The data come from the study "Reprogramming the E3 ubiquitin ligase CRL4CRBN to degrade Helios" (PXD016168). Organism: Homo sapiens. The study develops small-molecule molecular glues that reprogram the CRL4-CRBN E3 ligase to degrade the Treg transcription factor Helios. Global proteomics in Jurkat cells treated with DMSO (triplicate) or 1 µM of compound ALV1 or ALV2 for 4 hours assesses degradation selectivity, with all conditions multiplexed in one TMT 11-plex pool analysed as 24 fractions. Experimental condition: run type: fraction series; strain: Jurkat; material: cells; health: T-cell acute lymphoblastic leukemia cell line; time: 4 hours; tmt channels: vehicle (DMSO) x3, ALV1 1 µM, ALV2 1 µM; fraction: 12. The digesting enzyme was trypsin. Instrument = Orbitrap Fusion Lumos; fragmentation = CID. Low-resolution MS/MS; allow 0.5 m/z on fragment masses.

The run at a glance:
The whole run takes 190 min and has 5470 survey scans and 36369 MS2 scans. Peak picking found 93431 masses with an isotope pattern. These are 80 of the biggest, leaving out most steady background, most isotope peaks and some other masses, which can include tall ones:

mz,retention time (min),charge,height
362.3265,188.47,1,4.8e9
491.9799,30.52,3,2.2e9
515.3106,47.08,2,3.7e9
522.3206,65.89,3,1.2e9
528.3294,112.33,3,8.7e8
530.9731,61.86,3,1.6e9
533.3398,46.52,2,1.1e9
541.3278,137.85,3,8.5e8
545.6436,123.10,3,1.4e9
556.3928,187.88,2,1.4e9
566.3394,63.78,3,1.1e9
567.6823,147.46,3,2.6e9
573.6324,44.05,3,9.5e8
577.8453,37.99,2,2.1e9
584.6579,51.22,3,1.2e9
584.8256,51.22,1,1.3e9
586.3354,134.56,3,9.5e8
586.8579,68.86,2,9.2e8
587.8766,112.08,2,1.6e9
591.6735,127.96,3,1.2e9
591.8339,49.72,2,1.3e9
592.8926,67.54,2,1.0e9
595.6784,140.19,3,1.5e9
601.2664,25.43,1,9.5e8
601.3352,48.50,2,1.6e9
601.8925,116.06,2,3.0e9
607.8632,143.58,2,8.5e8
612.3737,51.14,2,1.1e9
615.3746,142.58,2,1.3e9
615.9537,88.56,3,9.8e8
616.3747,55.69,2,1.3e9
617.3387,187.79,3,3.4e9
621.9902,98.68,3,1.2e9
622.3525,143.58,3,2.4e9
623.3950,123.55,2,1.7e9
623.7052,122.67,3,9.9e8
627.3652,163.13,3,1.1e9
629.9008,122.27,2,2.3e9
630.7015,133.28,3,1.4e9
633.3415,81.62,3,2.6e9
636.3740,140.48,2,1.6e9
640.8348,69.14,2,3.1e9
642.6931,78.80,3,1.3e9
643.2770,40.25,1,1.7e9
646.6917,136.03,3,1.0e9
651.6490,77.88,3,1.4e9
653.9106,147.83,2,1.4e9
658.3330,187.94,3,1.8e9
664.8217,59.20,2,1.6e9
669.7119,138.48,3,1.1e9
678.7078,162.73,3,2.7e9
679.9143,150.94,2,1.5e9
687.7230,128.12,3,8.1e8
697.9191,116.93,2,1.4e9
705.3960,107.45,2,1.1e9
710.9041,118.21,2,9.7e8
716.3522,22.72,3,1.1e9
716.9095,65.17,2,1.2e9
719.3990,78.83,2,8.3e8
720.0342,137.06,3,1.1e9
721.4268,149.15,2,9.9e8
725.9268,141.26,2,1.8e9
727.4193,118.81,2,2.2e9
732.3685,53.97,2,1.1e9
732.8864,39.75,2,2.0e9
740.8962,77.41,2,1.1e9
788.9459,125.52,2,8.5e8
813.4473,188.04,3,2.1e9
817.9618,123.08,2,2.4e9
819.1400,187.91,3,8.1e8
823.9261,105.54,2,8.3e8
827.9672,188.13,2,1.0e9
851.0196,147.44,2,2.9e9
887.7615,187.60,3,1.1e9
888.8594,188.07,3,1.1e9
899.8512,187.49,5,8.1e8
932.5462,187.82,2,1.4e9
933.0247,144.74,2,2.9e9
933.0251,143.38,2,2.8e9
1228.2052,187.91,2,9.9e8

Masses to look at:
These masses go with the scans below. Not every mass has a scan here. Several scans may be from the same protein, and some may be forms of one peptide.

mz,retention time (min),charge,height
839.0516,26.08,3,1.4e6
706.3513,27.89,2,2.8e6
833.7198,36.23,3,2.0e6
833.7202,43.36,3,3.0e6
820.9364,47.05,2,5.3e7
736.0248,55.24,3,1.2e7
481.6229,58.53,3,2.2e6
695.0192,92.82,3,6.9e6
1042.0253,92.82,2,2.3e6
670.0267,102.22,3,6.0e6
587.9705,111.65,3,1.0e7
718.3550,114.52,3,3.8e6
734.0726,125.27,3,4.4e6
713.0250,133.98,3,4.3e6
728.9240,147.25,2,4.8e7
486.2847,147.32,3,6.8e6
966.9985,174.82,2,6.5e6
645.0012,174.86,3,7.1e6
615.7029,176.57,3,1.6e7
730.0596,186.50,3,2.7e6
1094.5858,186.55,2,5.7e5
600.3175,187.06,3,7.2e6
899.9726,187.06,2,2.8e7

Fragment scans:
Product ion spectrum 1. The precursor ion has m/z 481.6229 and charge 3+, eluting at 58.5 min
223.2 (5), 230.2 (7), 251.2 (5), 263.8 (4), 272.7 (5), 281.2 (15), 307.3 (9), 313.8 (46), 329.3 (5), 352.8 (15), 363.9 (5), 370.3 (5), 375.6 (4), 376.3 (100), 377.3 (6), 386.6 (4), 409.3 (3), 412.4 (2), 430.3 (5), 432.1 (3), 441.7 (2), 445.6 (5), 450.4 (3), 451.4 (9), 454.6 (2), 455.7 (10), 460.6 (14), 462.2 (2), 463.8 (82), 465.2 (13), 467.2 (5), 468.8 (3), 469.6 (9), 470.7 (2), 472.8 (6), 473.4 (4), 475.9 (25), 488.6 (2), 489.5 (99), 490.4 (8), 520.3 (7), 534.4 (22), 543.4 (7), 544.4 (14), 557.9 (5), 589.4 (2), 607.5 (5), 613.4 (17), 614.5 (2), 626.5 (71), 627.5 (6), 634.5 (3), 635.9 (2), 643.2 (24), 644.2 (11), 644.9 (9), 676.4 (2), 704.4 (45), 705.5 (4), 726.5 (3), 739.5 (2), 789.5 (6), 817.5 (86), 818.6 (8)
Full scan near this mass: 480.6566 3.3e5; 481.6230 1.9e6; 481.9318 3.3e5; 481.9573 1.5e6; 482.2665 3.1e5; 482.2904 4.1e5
Interpreted peaks: y1+ +K(+229.16) at 376.3, y2+ +I at 489.5, y3+ +H at 626.5, y3++ at 313.8, y4+ +L at 739.5, y4++ at 370.3, y5++ +C(+57.02) at 450.4, y7++ +TN at 557.9, b1+ +(+229.16)-V at 329.3, b2+ +T at 430.3, b3+ +N at 544.4, b4+ +C(+57.02) at 704.4, b4++ at 352.8, b5+ +L at 817.5, b5++ at 409.3, b7++ +HI at 534.4, parent-H2O+++ at 475.9, y1+ isotope at 377.3, y2+ isotope at 490.4, y3+ isotope at 627.5, b4+ isotope at 705.5, b5+ isotope at 818.6
Match: (+229.16)-VTNC(+57.02)LHIK(+229.16)
Confidence: 99%

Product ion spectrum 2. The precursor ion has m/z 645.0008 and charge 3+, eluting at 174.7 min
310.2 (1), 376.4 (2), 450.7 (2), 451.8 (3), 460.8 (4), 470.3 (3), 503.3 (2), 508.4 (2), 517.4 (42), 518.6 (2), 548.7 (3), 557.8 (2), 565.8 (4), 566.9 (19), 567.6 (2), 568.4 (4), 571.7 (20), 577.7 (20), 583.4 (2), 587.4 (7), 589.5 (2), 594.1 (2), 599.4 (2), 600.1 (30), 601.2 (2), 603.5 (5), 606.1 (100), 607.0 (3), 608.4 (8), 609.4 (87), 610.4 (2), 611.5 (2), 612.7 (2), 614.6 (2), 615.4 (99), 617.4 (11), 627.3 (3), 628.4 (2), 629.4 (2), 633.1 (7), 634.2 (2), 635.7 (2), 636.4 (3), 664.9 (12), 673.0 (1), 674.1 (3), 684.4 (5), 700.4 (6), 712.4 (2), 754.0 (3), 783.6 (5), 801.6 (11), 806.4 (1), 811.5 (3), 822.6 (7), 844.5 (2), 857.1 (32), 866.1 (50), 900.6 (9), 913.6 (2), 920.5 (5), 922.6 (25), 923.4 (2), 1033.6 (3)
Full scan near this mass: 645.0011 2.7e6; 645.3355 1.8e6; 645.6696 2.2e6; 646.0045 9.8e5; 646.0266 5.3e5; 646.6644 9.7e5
Interpreted peaks: y5+ at 587.4, y6+ +L at 700.4, y7+ +T at 801.6, y8+ +V at 900.6, y8++ at 450.7, b3+ +(+229.16)-AC(+57.02)F at 608.4, b6+ +PTN at 920.5, b7+ +I at 1033.6, b7++ at 517.4, b8++ +V at 566.9, b9++ +T at 617.4, b10++ +L at 674.1, b11++ +C(+57.02) at 754.0, b12++ +H at 822.6, b13++ +S at 866.1, b14++ +I at 922.6, y11-H2O++ at 606.1, b10-H2O++ at 664.9, b13-H2O++ at 857.1
Match: (+229.16)-AC(+57.02)FPTNIVTLC(+57.02)HSIA
Confidence: 99%

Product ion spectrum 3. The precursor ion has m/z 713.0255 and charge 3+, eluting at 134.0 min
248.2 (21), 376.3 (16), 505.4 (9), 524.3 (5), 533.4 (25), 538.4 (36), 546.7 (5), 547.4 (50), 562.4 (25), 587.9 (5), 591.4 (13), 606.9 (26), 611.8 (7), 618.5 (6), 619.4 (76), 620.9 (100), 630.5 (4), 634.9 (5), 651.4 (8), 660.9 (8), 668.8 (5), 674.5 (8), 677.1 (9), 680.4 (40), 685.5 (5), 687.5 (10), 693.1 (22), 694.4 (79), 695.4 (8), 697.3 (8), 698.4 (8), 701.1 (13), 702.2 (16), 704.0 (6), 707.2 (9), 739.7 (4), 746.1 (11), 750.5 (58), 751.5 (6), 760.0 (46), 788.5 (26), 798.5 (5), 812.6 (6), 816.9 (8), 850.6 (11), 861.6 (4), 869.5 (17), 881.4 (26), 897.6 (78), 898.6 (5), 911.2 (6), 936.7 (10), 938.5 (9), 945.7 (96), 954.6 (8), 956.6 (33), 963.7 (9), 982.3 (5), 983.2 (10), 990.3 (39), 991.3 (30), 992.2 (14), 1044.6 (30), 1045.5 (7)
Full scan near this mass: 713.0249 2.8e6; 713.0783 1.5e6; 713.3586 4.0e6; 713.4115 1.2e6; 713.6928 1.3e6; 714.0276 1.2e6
Interpreted peaks: y1+ +K(+229.16) at 376.3, y2+ +E at 505.4, y3+ +G at 562.4, y4+ +G at 619.4, y5+ +M at 750.5, y6+ +F at 897.6, y7+ +F at 1044.6, y8++ +H at 591.4, y9++ +S at 634.9, y14++ at 911.2, b4+ at 651.4, b5+ +F at 798.5, b6+ +A at 869.5, b7+ +S at 956.6, b8++ +H at 547.4, b9++ +F at 620.9, b10++ +F at 694.4, b11++ +M at 760.0, b12++ +G at 788.5, b14++ +GE at 881.4, b7-H2O+ at 938.5, b8-H2O++ at 538.4, b10-H2O++ at 685.5, parent-H2O+++ at 707.2, y5+ isotope at 751.5, y6+ isotope at 898.6, y7+ isotope at 1045.5
Match: (+229.16)-SGNYFASHFFMGGEK(+229.16)
Confidence: 99%

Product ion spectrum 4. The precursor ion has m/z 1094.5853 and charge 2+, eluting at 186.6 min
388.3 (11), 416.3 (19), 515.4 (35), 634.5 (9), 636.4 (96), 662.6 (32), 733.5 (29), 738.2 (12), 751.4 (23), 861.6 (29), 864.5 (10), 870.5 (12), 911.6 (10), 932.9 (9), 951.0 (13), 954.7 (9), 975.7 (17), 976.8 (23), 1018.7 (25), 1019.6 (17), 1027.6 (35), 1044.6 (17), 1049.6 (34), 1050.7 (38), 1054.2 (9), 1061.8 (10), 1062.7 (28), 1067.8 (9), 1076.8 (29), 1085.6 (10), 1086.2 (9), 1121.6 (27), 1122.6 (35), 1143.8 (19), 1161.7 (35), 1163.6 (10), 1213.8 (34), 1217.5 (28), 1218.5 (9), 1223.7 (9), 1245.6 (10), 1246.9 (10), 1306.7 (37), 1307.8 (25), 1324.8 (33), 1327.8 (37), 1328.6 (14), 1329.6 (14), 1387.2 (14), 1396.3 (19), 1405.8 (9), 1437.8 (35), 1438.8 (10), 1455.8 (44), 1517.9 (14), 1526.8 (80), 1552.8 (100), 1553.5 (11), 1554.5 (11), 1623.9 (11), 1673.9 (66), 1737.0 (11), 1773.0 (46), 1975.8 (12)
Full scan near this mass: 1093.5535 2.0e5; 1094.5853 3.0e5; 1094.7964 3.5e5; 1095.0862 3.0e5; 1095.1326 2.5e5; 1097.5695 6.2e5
Interpreted peaks: y5+ at 636.4, y6+ +D at 751.4, y7+ +L at 864.5, y8+ +Y at 1027.6, y10+ +SV at 1213.8, y11+ +N at 1327.8, y12+ +Q at 1455.8, y13+ +A at 1526.8, y14+ +F at 1673.9, y15+ +V at 1773.0, b2+ +(+229.16)-SV at 416.3, b3+ +V at 515.4, b4+ +F at 662.6, b5+ +A at 733.5, b6+ +Q at 861.6, b7+ +N at 975.7, b8+ +S at 1062.7, b9+ +V at 1161.7, b10+ +Y at 1324.8, b12+ +LD at 1552.8, b13+ +A at 1623.9, b14+ +L at 1737.0, b8-H2O+ at 1044.6, b9-H2O+ at 1143.8, a2+ at 388.3, a4+ at 634.5, parent-H2O++ at 1085.6, y11+ isotope at 1328.6
Match: (+229.16)-SVVFAQNSVYLDALNYR
Confidence: 99%

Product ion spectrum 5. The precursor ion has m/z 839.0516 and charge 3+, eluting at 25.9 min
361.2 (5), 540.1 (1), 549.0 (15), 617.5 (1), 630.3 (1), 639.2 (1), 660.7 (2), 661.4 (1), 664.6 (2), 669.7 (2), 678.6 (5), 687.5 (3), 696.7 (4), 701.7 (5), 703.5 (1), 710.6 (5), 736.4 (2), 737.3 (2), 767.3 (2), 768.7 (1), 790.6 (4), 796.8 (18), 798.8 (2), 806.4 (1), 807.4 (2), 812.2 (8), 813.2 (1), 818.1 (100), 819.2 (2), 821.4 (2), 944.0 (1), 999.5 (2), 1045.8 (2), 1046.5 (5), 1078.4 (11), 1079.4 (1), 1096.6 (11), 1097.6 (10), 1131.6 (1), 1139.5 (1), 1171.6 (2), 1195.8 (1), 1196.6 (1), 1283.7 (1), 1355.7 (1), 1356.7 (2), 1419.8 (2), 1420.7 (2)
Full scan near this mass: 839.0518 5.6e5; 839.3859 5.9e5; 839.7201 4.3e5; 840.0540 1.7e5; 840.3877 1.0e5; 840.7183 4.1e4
Interpreted peaks: y3+ +GER at 361.2, y7+ at 687.5, y10+ +PSQ at 999.5, y11+ +P at 1096.6, y11++ at 549.0, b5+ at 703.5, b6+ +S at 790.6, b11+ at 1419.8, b11++ at 710.6, b13++ +PP at 807.4, b11+ isotope at 1420.7
Match: (+229.16)-GGLM(+15.99)VSEM(+15.99)ESHPPSQGPGDGER
Confidence: 99%

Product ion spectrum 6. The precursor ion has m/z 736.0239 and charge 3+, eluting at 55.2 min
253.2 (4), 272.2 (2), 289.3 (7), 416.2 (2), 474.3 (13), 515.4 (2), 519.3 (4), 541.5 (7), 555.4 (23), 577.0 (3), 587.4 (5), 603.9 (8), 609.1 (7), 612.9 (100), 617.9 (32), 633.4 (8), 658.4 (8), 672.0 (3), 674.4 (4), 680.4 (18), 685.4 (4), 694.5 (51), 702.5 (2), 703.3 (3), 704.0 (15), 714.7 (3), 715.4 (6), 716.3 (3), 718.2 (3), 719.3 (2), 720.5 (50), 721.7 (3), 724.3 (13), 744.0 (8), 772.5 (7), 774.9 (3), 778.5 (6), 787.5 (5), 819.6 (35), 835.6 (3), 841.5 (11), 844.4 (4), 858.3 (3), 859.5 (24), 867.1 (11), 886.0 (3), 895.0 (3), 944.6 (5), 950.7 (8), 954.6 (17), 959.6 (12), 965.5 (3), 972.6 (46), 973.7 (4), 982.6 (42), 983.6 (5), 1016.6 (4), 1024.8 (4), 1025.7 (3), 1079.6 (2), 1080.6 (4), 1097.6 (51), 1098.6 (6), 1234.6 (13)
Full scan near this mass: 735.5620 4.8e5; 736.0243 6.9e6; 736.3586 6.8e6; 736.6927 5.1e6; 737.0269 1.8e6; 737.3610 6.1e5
Interpreted peaks: y2+ +NR at 289.3, y4+ +TE at 519.3, y5+ +N at 633.4, y6+ +S at 720.5, y7+ +V at 819.6, y8+ +Y at 982.6, y9+ +D at 1097.6, y10+ +H at 1234.6, y10++ at 617.9, y11++ +L at 674.4, y12++ +S at 718.2, y14++ +GG at 774.9, y16++ +LA at 867.1, b2+ +(+229.16)-ED at 474.3, b3+ +L at 587.4, b4+ +A at 658.4, b5+ +G at 715.4, b6+ +G at 772.5, b7+ +S at 859.5, b8+ +L at 972.6, b9++ +H at 555.4, b10++ +D at 612.9, b11++ +Y at 694.5, b12++ +V at 744.0, b13++ +S at 787.5, b14++ +N at 844.4, b15++ +T at 895.0, b16++ +E at 959.6, b17++ +N at 1016.6, y2-NH3+ at 272.2, y6-H2O+ at 702.5, y8-NH3+ at 965.5, y9-H2O+ at 1079.6, y9-NH3+ at 1080.6, b7-H2O+ at 841.5, b8-H2O+ at 954.6, b11-H2O++ at 685.4, b16-H2O++ at 950.7, a8+ at 944.6, b5+ isotope at 716.3, b8+ isotope at 973.7, y8+ isotope at 983.6, y9+ isotope at 1098.6
Match: (+229.16)-EDLAGGSLHDYVSNTENR
Confidence: 99%

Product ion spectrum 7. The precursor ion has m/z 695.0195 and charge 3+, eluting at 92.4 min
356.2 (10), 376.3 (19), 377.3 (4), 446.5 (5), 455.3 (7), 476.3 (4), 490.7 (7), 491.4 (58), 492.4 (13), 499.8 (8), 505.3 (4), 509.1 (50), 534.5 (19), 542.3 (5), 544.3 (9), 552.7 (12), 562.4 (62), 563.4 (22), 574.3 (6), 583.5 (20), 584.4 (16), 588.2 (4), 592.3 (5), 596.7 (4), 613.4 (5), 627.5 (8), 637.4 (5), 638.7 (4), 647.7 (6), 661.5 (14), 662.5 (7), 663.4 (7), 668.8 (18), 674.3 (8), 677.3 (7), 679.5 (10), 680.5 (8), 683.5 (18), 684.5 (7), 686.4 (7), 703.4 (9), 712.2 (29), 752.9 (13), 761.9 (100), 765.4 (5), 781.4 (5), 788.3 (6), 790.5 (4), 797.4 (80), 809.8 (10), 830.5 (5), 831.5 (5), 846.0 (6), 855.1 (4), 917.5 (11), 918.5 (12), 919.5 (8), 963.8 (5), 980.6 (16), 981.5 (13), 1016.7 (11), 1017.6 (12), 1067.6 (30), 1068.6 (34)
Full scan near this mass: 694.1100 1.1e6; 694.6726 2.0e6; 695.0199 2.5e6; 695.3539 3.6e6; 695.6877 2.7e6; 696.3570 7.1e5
Interpreted peaks: y1+ +K(+229.16) at 376.3, y2+ +D at 491.4, y3+ +A at 562.4, y4+ +V at 661.5, y5+ +E at 790.5, y7+ +PE at 1016.7, y7++ at 509.1, y8++ +S at 552.7, b2+ +(+229.16)-VF at 476.3, b4+ +C(+57.02)E at 765.4, b7+ +SGA at 980.6, b8+ +S at 1067.6, b8++ at 534.5, b11++ +PEE at 712.2, y7-H2O++ at 499.8, y1+ isotope at 377.3, y2+ isotope at 492.4, y3+ isotope at 563.4, y4+ isotope at 662.5
Match: (+229.16)-VFC(+57.02)ESGASPEEVADK(+229.16)
Confidence: 99%

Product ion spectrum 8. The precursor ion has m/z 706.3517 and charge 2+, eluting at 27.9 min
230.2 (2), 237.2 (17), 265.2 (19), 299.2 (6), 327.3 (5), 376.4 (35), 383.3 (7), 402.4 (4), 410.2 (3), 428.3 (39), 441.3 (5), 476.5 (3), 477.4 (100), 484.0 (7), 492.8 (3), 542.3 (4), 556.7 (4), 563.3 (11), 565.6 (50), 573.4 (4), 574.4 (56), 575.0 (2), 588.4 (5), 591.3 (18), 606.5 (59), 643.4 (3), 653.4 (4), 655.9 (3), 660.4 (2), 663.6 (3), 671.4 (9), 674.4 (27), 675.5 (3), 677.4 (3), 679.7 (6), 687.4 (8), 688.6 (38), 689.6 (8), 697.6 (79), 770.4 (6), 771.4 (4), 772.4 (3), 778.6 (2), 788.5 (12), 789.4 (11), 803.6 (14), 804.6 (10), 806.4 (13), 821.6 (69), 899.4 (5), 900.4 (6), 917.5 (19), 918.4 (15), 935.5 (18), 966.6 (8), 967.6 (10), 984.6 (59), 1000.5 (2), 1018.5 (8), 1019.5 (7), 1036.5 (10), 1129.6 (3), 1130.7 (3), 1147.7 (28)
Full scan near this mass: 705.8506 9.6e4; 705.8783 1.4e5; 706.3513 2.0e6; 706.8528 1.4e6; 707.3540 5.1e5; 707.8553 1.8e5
Interpreted peaks: y1+ +K(+229.16) at 376.4, y2+ +T at 477.4, y3+ +E at 606.5, y5+ +NT at 821.6, y6+ +Y at 984.6, y7+ +Y at 1147.7, y7++ at 574.4, y8++ +Y at 655.9, b2+ +TY at 265.2, b3+ +Y at 428.3, b4+ +Y at 591.3, b6+ +NT at 806.4, b7+ +E at 935.5, b8+ +T at 1036.5, y3-H2O+ at 588.4, y5-H2O+ at 803.6, y6-H2O+ at 966.6, y6-NH3+ at 967.6, y7-H2O+ at 1129.6, y7-NH3+ at 1130.7, y7-H2O++ at 565.6, b3-H2O+ at 410.2, b4-H2O+ at 573.4, b5-H2O+ at 687.4, b6-H2O+ at 788.5, b7-H2O+ at 917.5, b8-H2O+ at 1018.5, a2+ at 237.2, a4+ at 563.3, a5+ at 677.4, parent-H2O++ at 697.6
Match: TYYYNTETK(+229.16)
Confidence: 99%

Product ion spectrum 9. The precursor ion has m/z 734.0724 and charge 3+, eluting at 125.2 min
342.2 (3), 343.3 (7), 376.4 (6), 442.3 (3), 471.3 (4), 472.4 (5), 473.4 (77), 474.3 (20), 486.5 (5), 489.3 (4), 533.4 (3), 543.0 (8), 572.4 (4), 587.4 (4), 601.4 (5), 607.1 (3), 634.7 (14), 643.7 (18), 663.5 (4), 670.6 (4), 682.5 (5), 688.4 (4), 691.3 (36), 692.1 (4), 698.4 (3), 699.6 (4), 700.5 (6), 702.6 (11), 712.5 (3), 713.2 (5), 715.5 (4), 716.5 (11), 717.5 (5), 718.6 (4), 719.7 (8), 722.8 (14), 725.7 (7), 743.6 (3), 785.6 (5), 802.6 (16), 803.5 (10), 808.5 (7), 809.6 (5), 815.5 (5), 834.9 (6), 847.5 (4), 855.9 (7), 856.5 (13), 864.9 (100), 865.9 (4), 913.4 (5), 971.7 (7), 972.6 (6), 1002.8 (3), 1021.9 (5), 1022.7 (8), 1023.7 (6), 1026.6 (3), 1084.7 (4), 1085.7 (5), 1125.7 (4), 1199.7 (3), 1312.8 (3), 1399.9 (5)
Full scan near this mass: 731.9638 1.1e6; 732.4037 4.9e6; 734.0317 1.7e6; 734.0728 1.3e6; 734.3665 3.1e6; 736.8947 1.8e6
Interpreted peaks: y1+ +K(+229.16) at 376.4, y2+ +P at 473.4, y3+ +Q at 601.4, y4+ +N at 715.5, y5+ +S at 802.6, y7+ +SI at 1002.8, b5+ at 808.5, b6+ +Y at 971.7, b7+ +L at 1084.7, b7++ at 543.0, b9++ +NS at 643.7, b11++ +IS at 743.6, b13++ +NQ at 864.9, b9-H2O++ at 634.7, b10-H2O++ at 691.3, y2+ isotope at 474.3, y5+ isotope at 803.5, b5+ isotope at 809.6
Match: (+229.16)-SQYSLYLNSISNQPK(+229.16)
Confidence: 99%

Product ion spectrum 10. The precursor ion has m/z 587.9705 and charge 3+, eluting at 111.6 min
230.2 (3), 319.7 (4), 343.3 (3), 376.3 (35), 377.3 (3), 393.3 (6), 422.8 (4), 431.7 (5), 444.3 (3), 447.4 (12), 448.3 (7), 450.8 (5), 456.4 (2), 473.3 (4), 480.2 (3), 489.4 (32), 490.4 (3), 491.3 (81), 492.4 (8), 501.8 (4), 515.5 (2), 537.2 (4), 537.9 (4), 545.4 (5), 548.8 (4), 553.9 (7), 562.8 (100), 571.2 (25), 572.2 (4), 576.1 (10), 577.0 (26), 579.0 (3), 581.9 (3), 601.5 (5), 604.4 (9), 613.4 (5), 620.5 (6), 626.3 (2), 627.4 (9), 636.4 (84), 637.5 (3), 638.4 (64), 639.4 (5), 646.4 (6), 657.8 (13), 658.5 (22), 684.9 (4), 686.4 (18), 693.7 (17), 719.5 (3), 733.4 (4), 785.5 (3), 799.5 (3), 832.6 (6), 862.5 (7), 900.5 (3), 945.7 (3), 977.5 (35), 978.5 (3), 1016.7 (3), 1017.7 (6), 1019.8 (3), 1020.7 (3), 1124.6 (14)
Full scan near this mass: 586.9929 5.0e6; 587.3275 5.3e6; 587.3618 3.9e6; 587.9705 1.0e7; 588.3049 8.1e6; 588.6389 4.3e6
Interpreted peaks: y1+ +K(+229.16) at 376.3, y2+ +D at 491.3, y3+ +F at 638.4, y4+ +F at 785.5, y4++ at 393.3, y5+ +D at 900.5, y5++ at 450.8, y6++ +E at 515.5, b2+ +(+229.16)-DV at 444.3, b3+ +T at 545.4, b4+ +T at 646.4, b5+ +S at 733.4, b6+ +E at 862.5, b6++ at 431.7, b7+ +D at 977.5, b7++ at 489.4, b8+ +F at 1124.6, b8++ at 562.8, b9++ +F at 636.4, b10++ +D at 693.7, y2-H2O+ at 473.3, y3-H2O+ at 620.5, b9-H2O++ at 627.4, y1+ isotope at 377.3, y2+ isotope at 492.4, y3+ isotope at 639.4, b7+ isotope at 978.5
Match: (+229.16)-DVTTSEDFFDK(+229.16)
Confidence: 99%

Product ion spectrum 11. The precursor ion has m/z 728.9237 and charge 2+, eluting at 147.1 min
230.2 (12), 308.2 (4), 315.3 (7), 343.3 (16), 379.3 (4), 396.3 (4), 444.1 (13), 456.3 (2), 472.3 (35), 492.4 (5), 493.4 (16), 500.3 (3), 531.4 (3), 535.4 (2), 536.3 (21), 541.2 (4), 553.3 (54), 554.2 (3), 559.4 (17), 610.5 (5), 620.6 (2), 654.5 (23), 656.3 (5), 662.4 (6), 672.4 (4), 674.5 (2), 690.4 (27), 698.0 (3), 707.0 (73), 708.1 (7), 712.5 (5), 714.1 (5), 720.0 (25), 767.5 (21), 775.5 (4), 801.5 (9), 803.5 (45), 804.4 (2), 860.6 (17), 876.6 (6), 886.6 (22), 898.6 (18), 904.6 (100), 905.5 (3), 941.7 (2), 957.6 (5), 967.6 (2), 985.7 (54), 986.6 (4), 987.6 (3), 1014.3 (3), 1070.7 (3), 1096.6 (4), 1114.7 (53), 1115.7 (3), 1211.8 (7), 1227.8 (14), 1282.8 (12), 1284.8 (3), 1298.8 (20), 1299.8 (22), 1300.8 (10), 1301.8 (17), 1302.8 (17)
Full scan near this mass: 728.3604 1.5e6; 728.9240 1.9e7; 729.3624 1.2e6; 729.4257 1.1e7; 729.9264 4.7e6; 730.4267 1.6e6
Interpreted peaks: y4+ at 456.3, y5+ +P at 553.3, y6+ +T at 654.5, y7+ +L at 767.5, y8+ +M at 898.6, y9+ +S at 985.7, y9++ at 493.4, y10+ +E at 1114.7, b1+ +(+229.16)-L at 343.3, b2+ +E at 472.3, b3+ +S at 559.4, b4+ +M at 690.4, b5+ +L at 803.5, b6+ +T at 904.6, b9+ +PPI at 1211.8, b10+ +A at 1282.8, y5-H2O+ at 535.4, y5-NH3+ at 536.3, y9-H2O+ at 967.6, y10-H2O+ at 1096.6, b4-H2O+ at 672.4, b6-H2O+ at 886.6, a1+ at 315.3, a3+ at 531.4, a4+ at 662.4, a5+ at 775.5, a6+ at 876.6, a8+ at 1070.7, parent-H2O++ at 720.0, y5+ isotope at 554.2, b5+ isotope at 804.4, b6+ isotope at 905.5, y9+ isotope at 986.6, y10+ isotope at 1115.7
Match: (+229.16)-LESMLTPPIAR
Confidence: 99%

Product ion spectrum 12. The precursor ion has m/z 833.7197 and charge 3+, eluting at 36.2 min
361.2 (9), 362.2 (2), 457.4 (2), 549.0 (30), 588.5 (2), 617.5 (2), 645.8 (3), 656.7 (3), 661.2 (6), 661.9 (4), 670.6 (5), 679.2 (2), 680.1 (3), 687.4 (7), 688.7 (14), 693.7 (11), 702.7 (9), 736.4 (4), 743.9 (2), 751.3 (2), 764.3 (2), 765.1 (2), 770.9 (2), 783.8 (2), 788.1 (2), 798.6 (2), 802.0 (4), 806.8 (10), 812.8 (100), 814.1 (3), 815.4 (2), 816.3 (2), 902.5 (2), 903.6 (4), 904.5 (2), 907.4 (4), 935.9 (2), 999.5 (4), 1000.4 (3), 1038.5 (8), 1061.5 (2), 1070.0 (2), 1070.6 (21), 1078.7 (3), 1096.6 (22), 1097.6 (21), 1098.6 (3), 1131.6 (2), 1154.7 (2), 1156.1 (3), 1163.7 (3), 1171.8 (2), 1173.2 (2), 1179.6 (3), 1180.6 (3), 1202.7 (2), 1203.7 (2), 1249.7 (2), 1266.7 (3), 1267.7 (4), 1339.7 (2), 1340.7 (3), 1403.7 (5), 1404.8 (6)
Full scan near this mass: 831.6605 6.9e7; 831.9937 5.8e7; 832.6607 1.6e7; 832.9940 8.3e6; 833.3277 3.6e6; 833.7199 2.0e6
Compared with scan 5, this peptide measures about 16.00 Da lighter. The peaks in common include scan 5's y3+, y10+, y11+ and y11++. Shifted by that mass, divided by the ion's charge: scan 5's b11+ to 1403.7, b11++ to 702.7.
Interpreted peaks: y3+ +GER at 361.2, y8+ at 815.4, y9+ +S at 902.5, y10+ +P at 999.5, y11+ +P at 1096.6, y11++ at 549.0, y12++ +H at 617.5, b3+ +(+229.16)-GGL at 457.4, b4+ +M at 588.5, b7+ +VSE at 903.6, b9+ +M(+15.99)E at 1179.6, b10+ +S at 1266.7, b11+ +H at 1403.7, b11++ at 702.7, b11-H2O++ at 693.7, y3+ isotope at 362.2, b7+ isotope at 904.5, y10+ isotope at 1000.4
Match: (+229.16)-GGLMVSEM(+15.99)ESHPPSQGPGDGER
Confidence: 95%

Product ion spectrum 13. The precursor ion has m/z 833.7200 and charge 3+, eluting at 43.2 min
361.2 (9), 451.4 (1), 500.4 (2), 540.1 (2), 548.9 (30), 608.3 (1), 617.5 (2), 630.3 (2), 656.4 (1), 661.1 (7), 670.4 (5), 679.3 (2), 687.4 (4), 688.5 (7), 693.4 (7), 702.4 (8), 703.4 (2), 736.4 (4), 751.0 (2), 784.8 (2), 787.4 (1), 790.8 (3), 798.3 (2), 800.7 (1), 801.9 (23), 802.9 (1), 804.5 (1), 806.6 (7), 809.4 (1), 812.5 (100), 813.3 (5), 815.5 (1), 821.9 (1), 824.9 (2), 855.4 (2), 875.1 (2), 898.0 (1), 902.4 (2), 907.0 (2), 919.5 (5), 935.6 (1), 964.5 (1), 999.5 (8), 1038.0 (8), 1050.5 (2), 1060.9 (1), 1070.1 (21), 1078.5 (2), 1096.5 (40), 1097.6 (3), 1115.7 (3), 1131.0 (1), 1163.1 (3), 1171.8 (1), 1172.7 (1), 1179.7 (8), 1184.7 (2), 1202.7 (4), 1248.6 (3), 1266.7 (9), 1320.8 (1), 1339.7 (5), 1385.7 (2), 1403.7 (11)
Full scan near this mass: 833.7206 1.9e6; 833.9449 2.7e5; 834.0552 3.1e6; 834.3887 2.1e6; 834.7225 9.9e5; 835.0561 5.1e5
Same precursor as scan 12, but 7 min later. A modification may sit on another residue here, which would move the fragments between the two sites. Recurring here: that scan's b10+, b11+, b11++, y3+, y9+, y10+, y11+ and y11++.
Interpreted peaks: y3+ +GER at 361.2, y7+ at 687.4, y9+ +SQ at 902.4, y10+ +P at 999.5, y11+ +P at 1096.5, y11++ at 548.9, y13++ +SH at 661.1, b7+ at 919.5, b9+ +ME at 1179.7, b10+ +S at 1266.7, b11+ +H at 1403.7, b11++ at 702.4, b15++ at 907.0, b19++ at 1070.1, b21++ +GE at 1163.1, y7-NH3+ at 670.4, b10-H2O+ at 1248.6, b11-H2O++ at 693.4, y11+ isotope at 1097.6
Match: (+229.16)-GGLM(+15.99)VSEMESHPPSQGPGDGER
Confidence: 99%

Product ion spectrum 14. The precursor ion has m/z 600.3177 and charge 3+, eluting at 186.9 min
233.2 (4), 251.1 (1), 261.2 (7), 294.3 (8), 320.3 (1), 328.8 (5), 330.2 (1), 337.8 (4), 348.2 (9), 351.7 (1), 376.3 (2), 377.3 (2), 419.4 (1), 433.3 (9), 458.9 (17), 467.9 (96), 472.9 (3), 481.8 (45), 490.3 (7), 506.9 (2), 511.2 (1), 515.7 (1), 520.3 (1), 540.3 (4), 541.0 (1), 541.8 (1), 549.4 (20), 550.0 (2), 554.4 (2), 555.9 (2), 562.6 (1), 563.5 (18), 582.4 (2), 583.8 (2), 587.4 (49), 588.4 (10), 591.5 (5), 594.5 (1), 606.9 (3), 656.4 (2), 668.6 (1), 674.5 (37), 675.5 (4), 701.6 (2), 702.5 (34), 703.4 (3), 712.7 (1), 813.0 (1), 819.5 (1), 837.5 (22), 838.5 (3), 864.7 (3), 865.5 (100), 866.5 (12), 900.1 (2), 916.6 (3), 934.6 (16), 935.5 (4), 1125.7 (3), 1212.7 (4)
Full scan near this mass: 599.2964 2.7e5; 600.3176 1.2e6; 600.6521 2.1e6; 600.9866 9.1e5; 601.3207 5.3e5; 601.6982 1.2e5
Interpreted peaks: y4+ at 490.3, y6+ +SP at 674.5, y6++ at 337.8, y7+ +Y at 837.5, y8+ +P at 934.6, y8++ at 467.9, y9++ +Y at 549.4, b4+ at 702.5, b5+ +Y at 865.5, b5++ at 433.3, b6++ +P at 481.8, b7+ +Y at 1125.7, b7++ at 563.5, y3-NH3+ at 376.3, y6-H2O++ at 328.8, y8-H2O+ at 916.6, y8-H2O++ at 458.9, y9-H2O++ at 540.3, b6-H2O++ at 472.9, b7-H2O++ at 554.4, y5++ or b3++ at 294.3, y5+ or b3+ at 587.4, y6+ isotope at 675.5, b4+ isotope at 703.4, y7+ isotope at 838.5, b5+ isotope at 866.5, y8+ isotope at 935.5
Match: (+229.16)-FPIDYPYSPPAFR
Confidence: 99%

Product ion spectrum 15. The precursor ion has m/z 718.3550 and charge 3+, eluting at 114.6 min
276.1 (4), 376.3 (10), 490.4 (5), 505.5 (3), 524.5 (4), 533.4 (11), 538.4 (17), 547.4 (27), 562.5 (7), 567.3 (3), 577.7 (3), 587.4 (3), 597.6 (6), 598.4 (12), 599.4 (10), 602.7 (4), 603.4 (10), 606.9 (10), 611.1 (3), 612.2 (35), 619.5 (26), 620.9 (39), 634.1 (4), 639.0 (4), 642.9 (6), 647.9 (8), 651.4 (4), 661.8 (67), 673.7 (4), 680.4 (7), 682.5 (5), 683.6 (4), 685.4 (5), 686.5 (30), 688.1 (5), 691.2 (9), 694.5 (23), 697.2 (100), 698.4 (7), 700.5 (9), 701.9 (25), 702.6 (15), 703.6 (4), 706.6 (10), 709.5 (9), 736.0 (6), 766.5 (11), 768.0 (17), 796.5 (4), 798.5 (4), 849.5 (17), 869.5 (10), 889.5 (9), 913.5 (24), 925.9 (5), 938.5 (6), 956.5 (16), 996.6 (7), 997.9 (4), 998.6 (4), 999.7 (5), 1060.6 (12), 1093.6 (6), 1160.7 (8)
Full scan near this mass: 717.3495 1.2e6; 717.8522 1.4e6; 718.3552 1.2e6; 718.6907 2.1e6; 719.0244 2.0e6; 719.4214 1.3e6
Relative to scan 3, the neutral mass is about 15.99 Da heavier. The peaks in common include that scan's b7+, b8++, b9++, b10++, y1+, y2+, y3+ and y4+. Moved by the same mass, divided by the ion's charge: that scan's b11++ to 768.0, b12++ to 796.5, b14++ to 889.5, y5+ to 766.5, y6+ to 913.5.
Interpreted peaks: y1+ +K(+229.16) at 376.3, y2+ +E at 505.5, y3+ +G at 562.5, y4+ +G at 619.5, y5+ +M(+15.99) at 766.5, y6+ +F at 913.5, y7+ +F at 1060.6, y9++ +SH at 642.9, b4+ at 651.4, b5+ +F at 798.5, b6+ +A at 869.5, b7+ +S at 956.5, b8+ +H at 1093.6, b8++ at 547.4, b9++ +F at 620.9, b10++ +F at 694.5, b11++ +M(+15.99) at 768.0, b12++ +G at 796.5, b14++ +GE at 889.5, b7-H2O+ at 938.5, b8-H2O++ at 538.4, b10-H2O++ at 685.4
Match: (+229.16)-SGNYFASHFFM(+15.99)GGEK(+229.16)
Confidence: 99%

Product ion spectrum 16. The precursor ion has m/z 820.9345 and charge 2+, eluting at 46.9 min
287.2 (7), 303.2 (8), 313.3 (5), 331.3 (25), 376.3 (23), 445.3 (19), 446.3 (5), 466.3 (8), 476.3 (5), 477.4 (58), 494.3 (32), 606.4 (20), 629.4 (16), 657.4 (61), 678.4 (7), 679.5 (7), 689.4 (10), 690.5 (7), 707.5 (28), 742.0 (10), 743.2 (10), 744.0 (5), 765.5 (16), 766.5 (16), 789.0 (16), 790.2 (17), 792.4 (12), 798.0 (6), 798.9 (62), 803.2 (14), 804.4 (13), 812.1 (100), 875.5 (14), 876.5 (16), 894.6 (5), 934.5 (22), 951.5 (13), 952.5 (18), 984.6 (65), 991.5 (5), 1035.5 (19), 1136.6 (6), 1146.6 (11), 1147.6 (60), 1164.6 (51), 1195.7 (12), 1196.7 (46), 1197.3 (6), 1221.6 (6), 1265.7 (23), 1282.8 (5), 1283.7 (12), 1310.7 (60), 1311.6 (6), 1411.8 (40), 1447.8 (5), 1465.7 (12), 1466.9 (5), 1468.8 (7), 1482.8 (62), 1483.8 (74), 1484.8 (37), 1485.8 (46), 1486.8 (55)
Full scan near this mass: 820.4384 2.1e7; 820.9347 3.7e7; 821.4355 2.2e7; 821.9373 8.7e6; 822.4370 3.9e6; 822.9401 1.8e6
Compared with scan 8, the neutral mass is about 229.17 Da heavier. Recurring here: that scan's y1+, y2+, y3+, y6+ and y7+. Shifted by that mass: scan 8's b2+ to 494.3, b3+ to 657.4, b6+ to 1035.5, b7+ to 1164.6, b8+ to 1265.7.
Interpreted peaks: y1+ +K(+229.16) at 376.3, y2+ +T at 477.4, y3+ +E at 606.4, y4+ +T at 707.5, y6+ +YN at 984.6, y7+ +Y at 1147.6, y8+ +Y at 1310.7, b1+ +(+229.16)-T at 331.3, b2+ +Y at 494.3, b3+ +Y at 657.4, b5+ +YN at 934.5, b6+ +T at 1035.5, b7+ +E at 1164.6, b8+ +T at 1265.7, y4-H2O+ at 689.4, b2-H2O+ at 476.3, b7-H2O+ at 1146.6, a1+ at 303.2, a2+ at 466.3, a3+ at 629.4, a7+ at 1136.6, parent-H2O++ at 812.1, y8+ isotope at 1311.6
Match: (+229.16)-TYYYNTETK(+229.16)
Confidence: 99%

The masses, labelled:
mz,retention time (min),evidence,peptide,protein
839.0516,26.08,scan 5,(+229.16)-GGLM(+15.99)VSEM(+15.99)ESHPPSQGPGDGER,PRPF40A
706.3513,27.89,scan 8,TYYYNTETK(+229.16),PRPF40A
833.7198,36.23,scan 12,(+229.16)-GGLMVSEM(+15.99)ESHPPSQGPGDGER,PRPF40A
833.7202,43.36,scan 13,(+229.16)-GGLM(+15.99)VSEMESHPPSQGPGDGER,PRPF40A
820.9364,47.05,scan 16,(+229.16)-TYYYNTETK(+229.16),PRPF40A
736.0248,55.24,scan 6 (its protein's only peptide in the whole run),(+229.16)-EDLAGGSLHDYVSNTENR,GIMAP1 (rests on one peptide)
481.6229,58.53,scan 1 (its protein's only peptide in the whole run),(+229.16)-VTNC(+57.02)LHIK(+229.16),RCBTB1 (rests on one peptide)
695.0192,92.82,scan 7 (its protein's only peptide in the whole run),(+229.16)-VFC(+57.02)ESGASPEEVADK(+229.16),THNSL1 (rests on one peptide)
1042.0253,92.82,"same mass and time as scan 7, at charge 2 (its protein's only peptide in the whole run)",(+229.16)-VFC(+57.02)ESGASPEEVADK(+229.16),THNSL1 (rests on one peptide)
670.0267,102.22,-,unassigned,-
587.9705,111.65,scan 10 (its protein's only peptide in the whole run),(+229.16)-DVTTSEDFFDK(+229.16),VPS33A (rests on one peptide)
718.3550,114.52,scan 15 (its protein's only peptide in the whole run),(+229.16)-SGNYFASHFFM(+15.99)GGEK(+229.16),MGRN1 (rests on one peptide)
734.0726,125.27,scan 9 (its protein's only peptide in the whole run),(+229.16)-SQYSLYLNSISNQPK(+229.16),CCDC66 (rests on one peptide)
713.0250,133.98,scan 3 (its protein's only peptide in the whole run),(+229.16)-SGNYFASHFFMGGEK(+229.16),MGRN1 (rests on one peptide)
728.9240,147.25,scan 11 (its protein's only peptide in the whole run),(+229.16)-LESMLTPPIAR,FANCD2 (rests on one peptide)
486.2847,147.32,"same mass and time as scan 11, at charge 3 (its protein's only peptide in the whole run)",(+229.16)-LESMLTPPIAR,FANCD2 (rests on one peptide)
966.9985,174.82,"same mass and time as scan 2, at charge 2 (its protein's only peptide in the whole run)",(+229.16)-AC(+57.02)FPTNIVTLC(+57.02)HSIA,CDIN1 (rests on one peptide)
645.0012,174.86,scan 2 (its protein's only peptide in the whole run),(+229.16)-AC(+57.02)FPTNIVTLC(+57.02)HSIA,CDIN1 (rests on one peptide)
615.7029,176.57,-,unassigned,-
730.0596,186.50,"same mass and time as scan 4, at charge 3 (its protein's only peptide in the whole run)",(+229.16)-SVVFAQNSVYLDALNYR,DDX60 (rests on one peptide)
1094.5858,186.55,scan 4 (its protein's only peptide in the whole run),(+229.16)-SVVFAQNSVYLDALNYR,DDX60 (rests on one peptide)
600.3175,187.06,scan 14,(+229.16)-FPIDYPYSPPAFR,CDC34
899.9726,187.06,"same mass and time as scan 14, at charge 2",(+229.16)-FPIDYPYSPPAFR,CDC34

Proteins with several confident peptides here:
- Scans 5, 8, 12, 13 and 16: 2 peptides of Pre-mRNA-processing factor 40 homolog A (PRPF40A, O75400). These scans cover residues 10-31 and 156-164 of its 957 residues.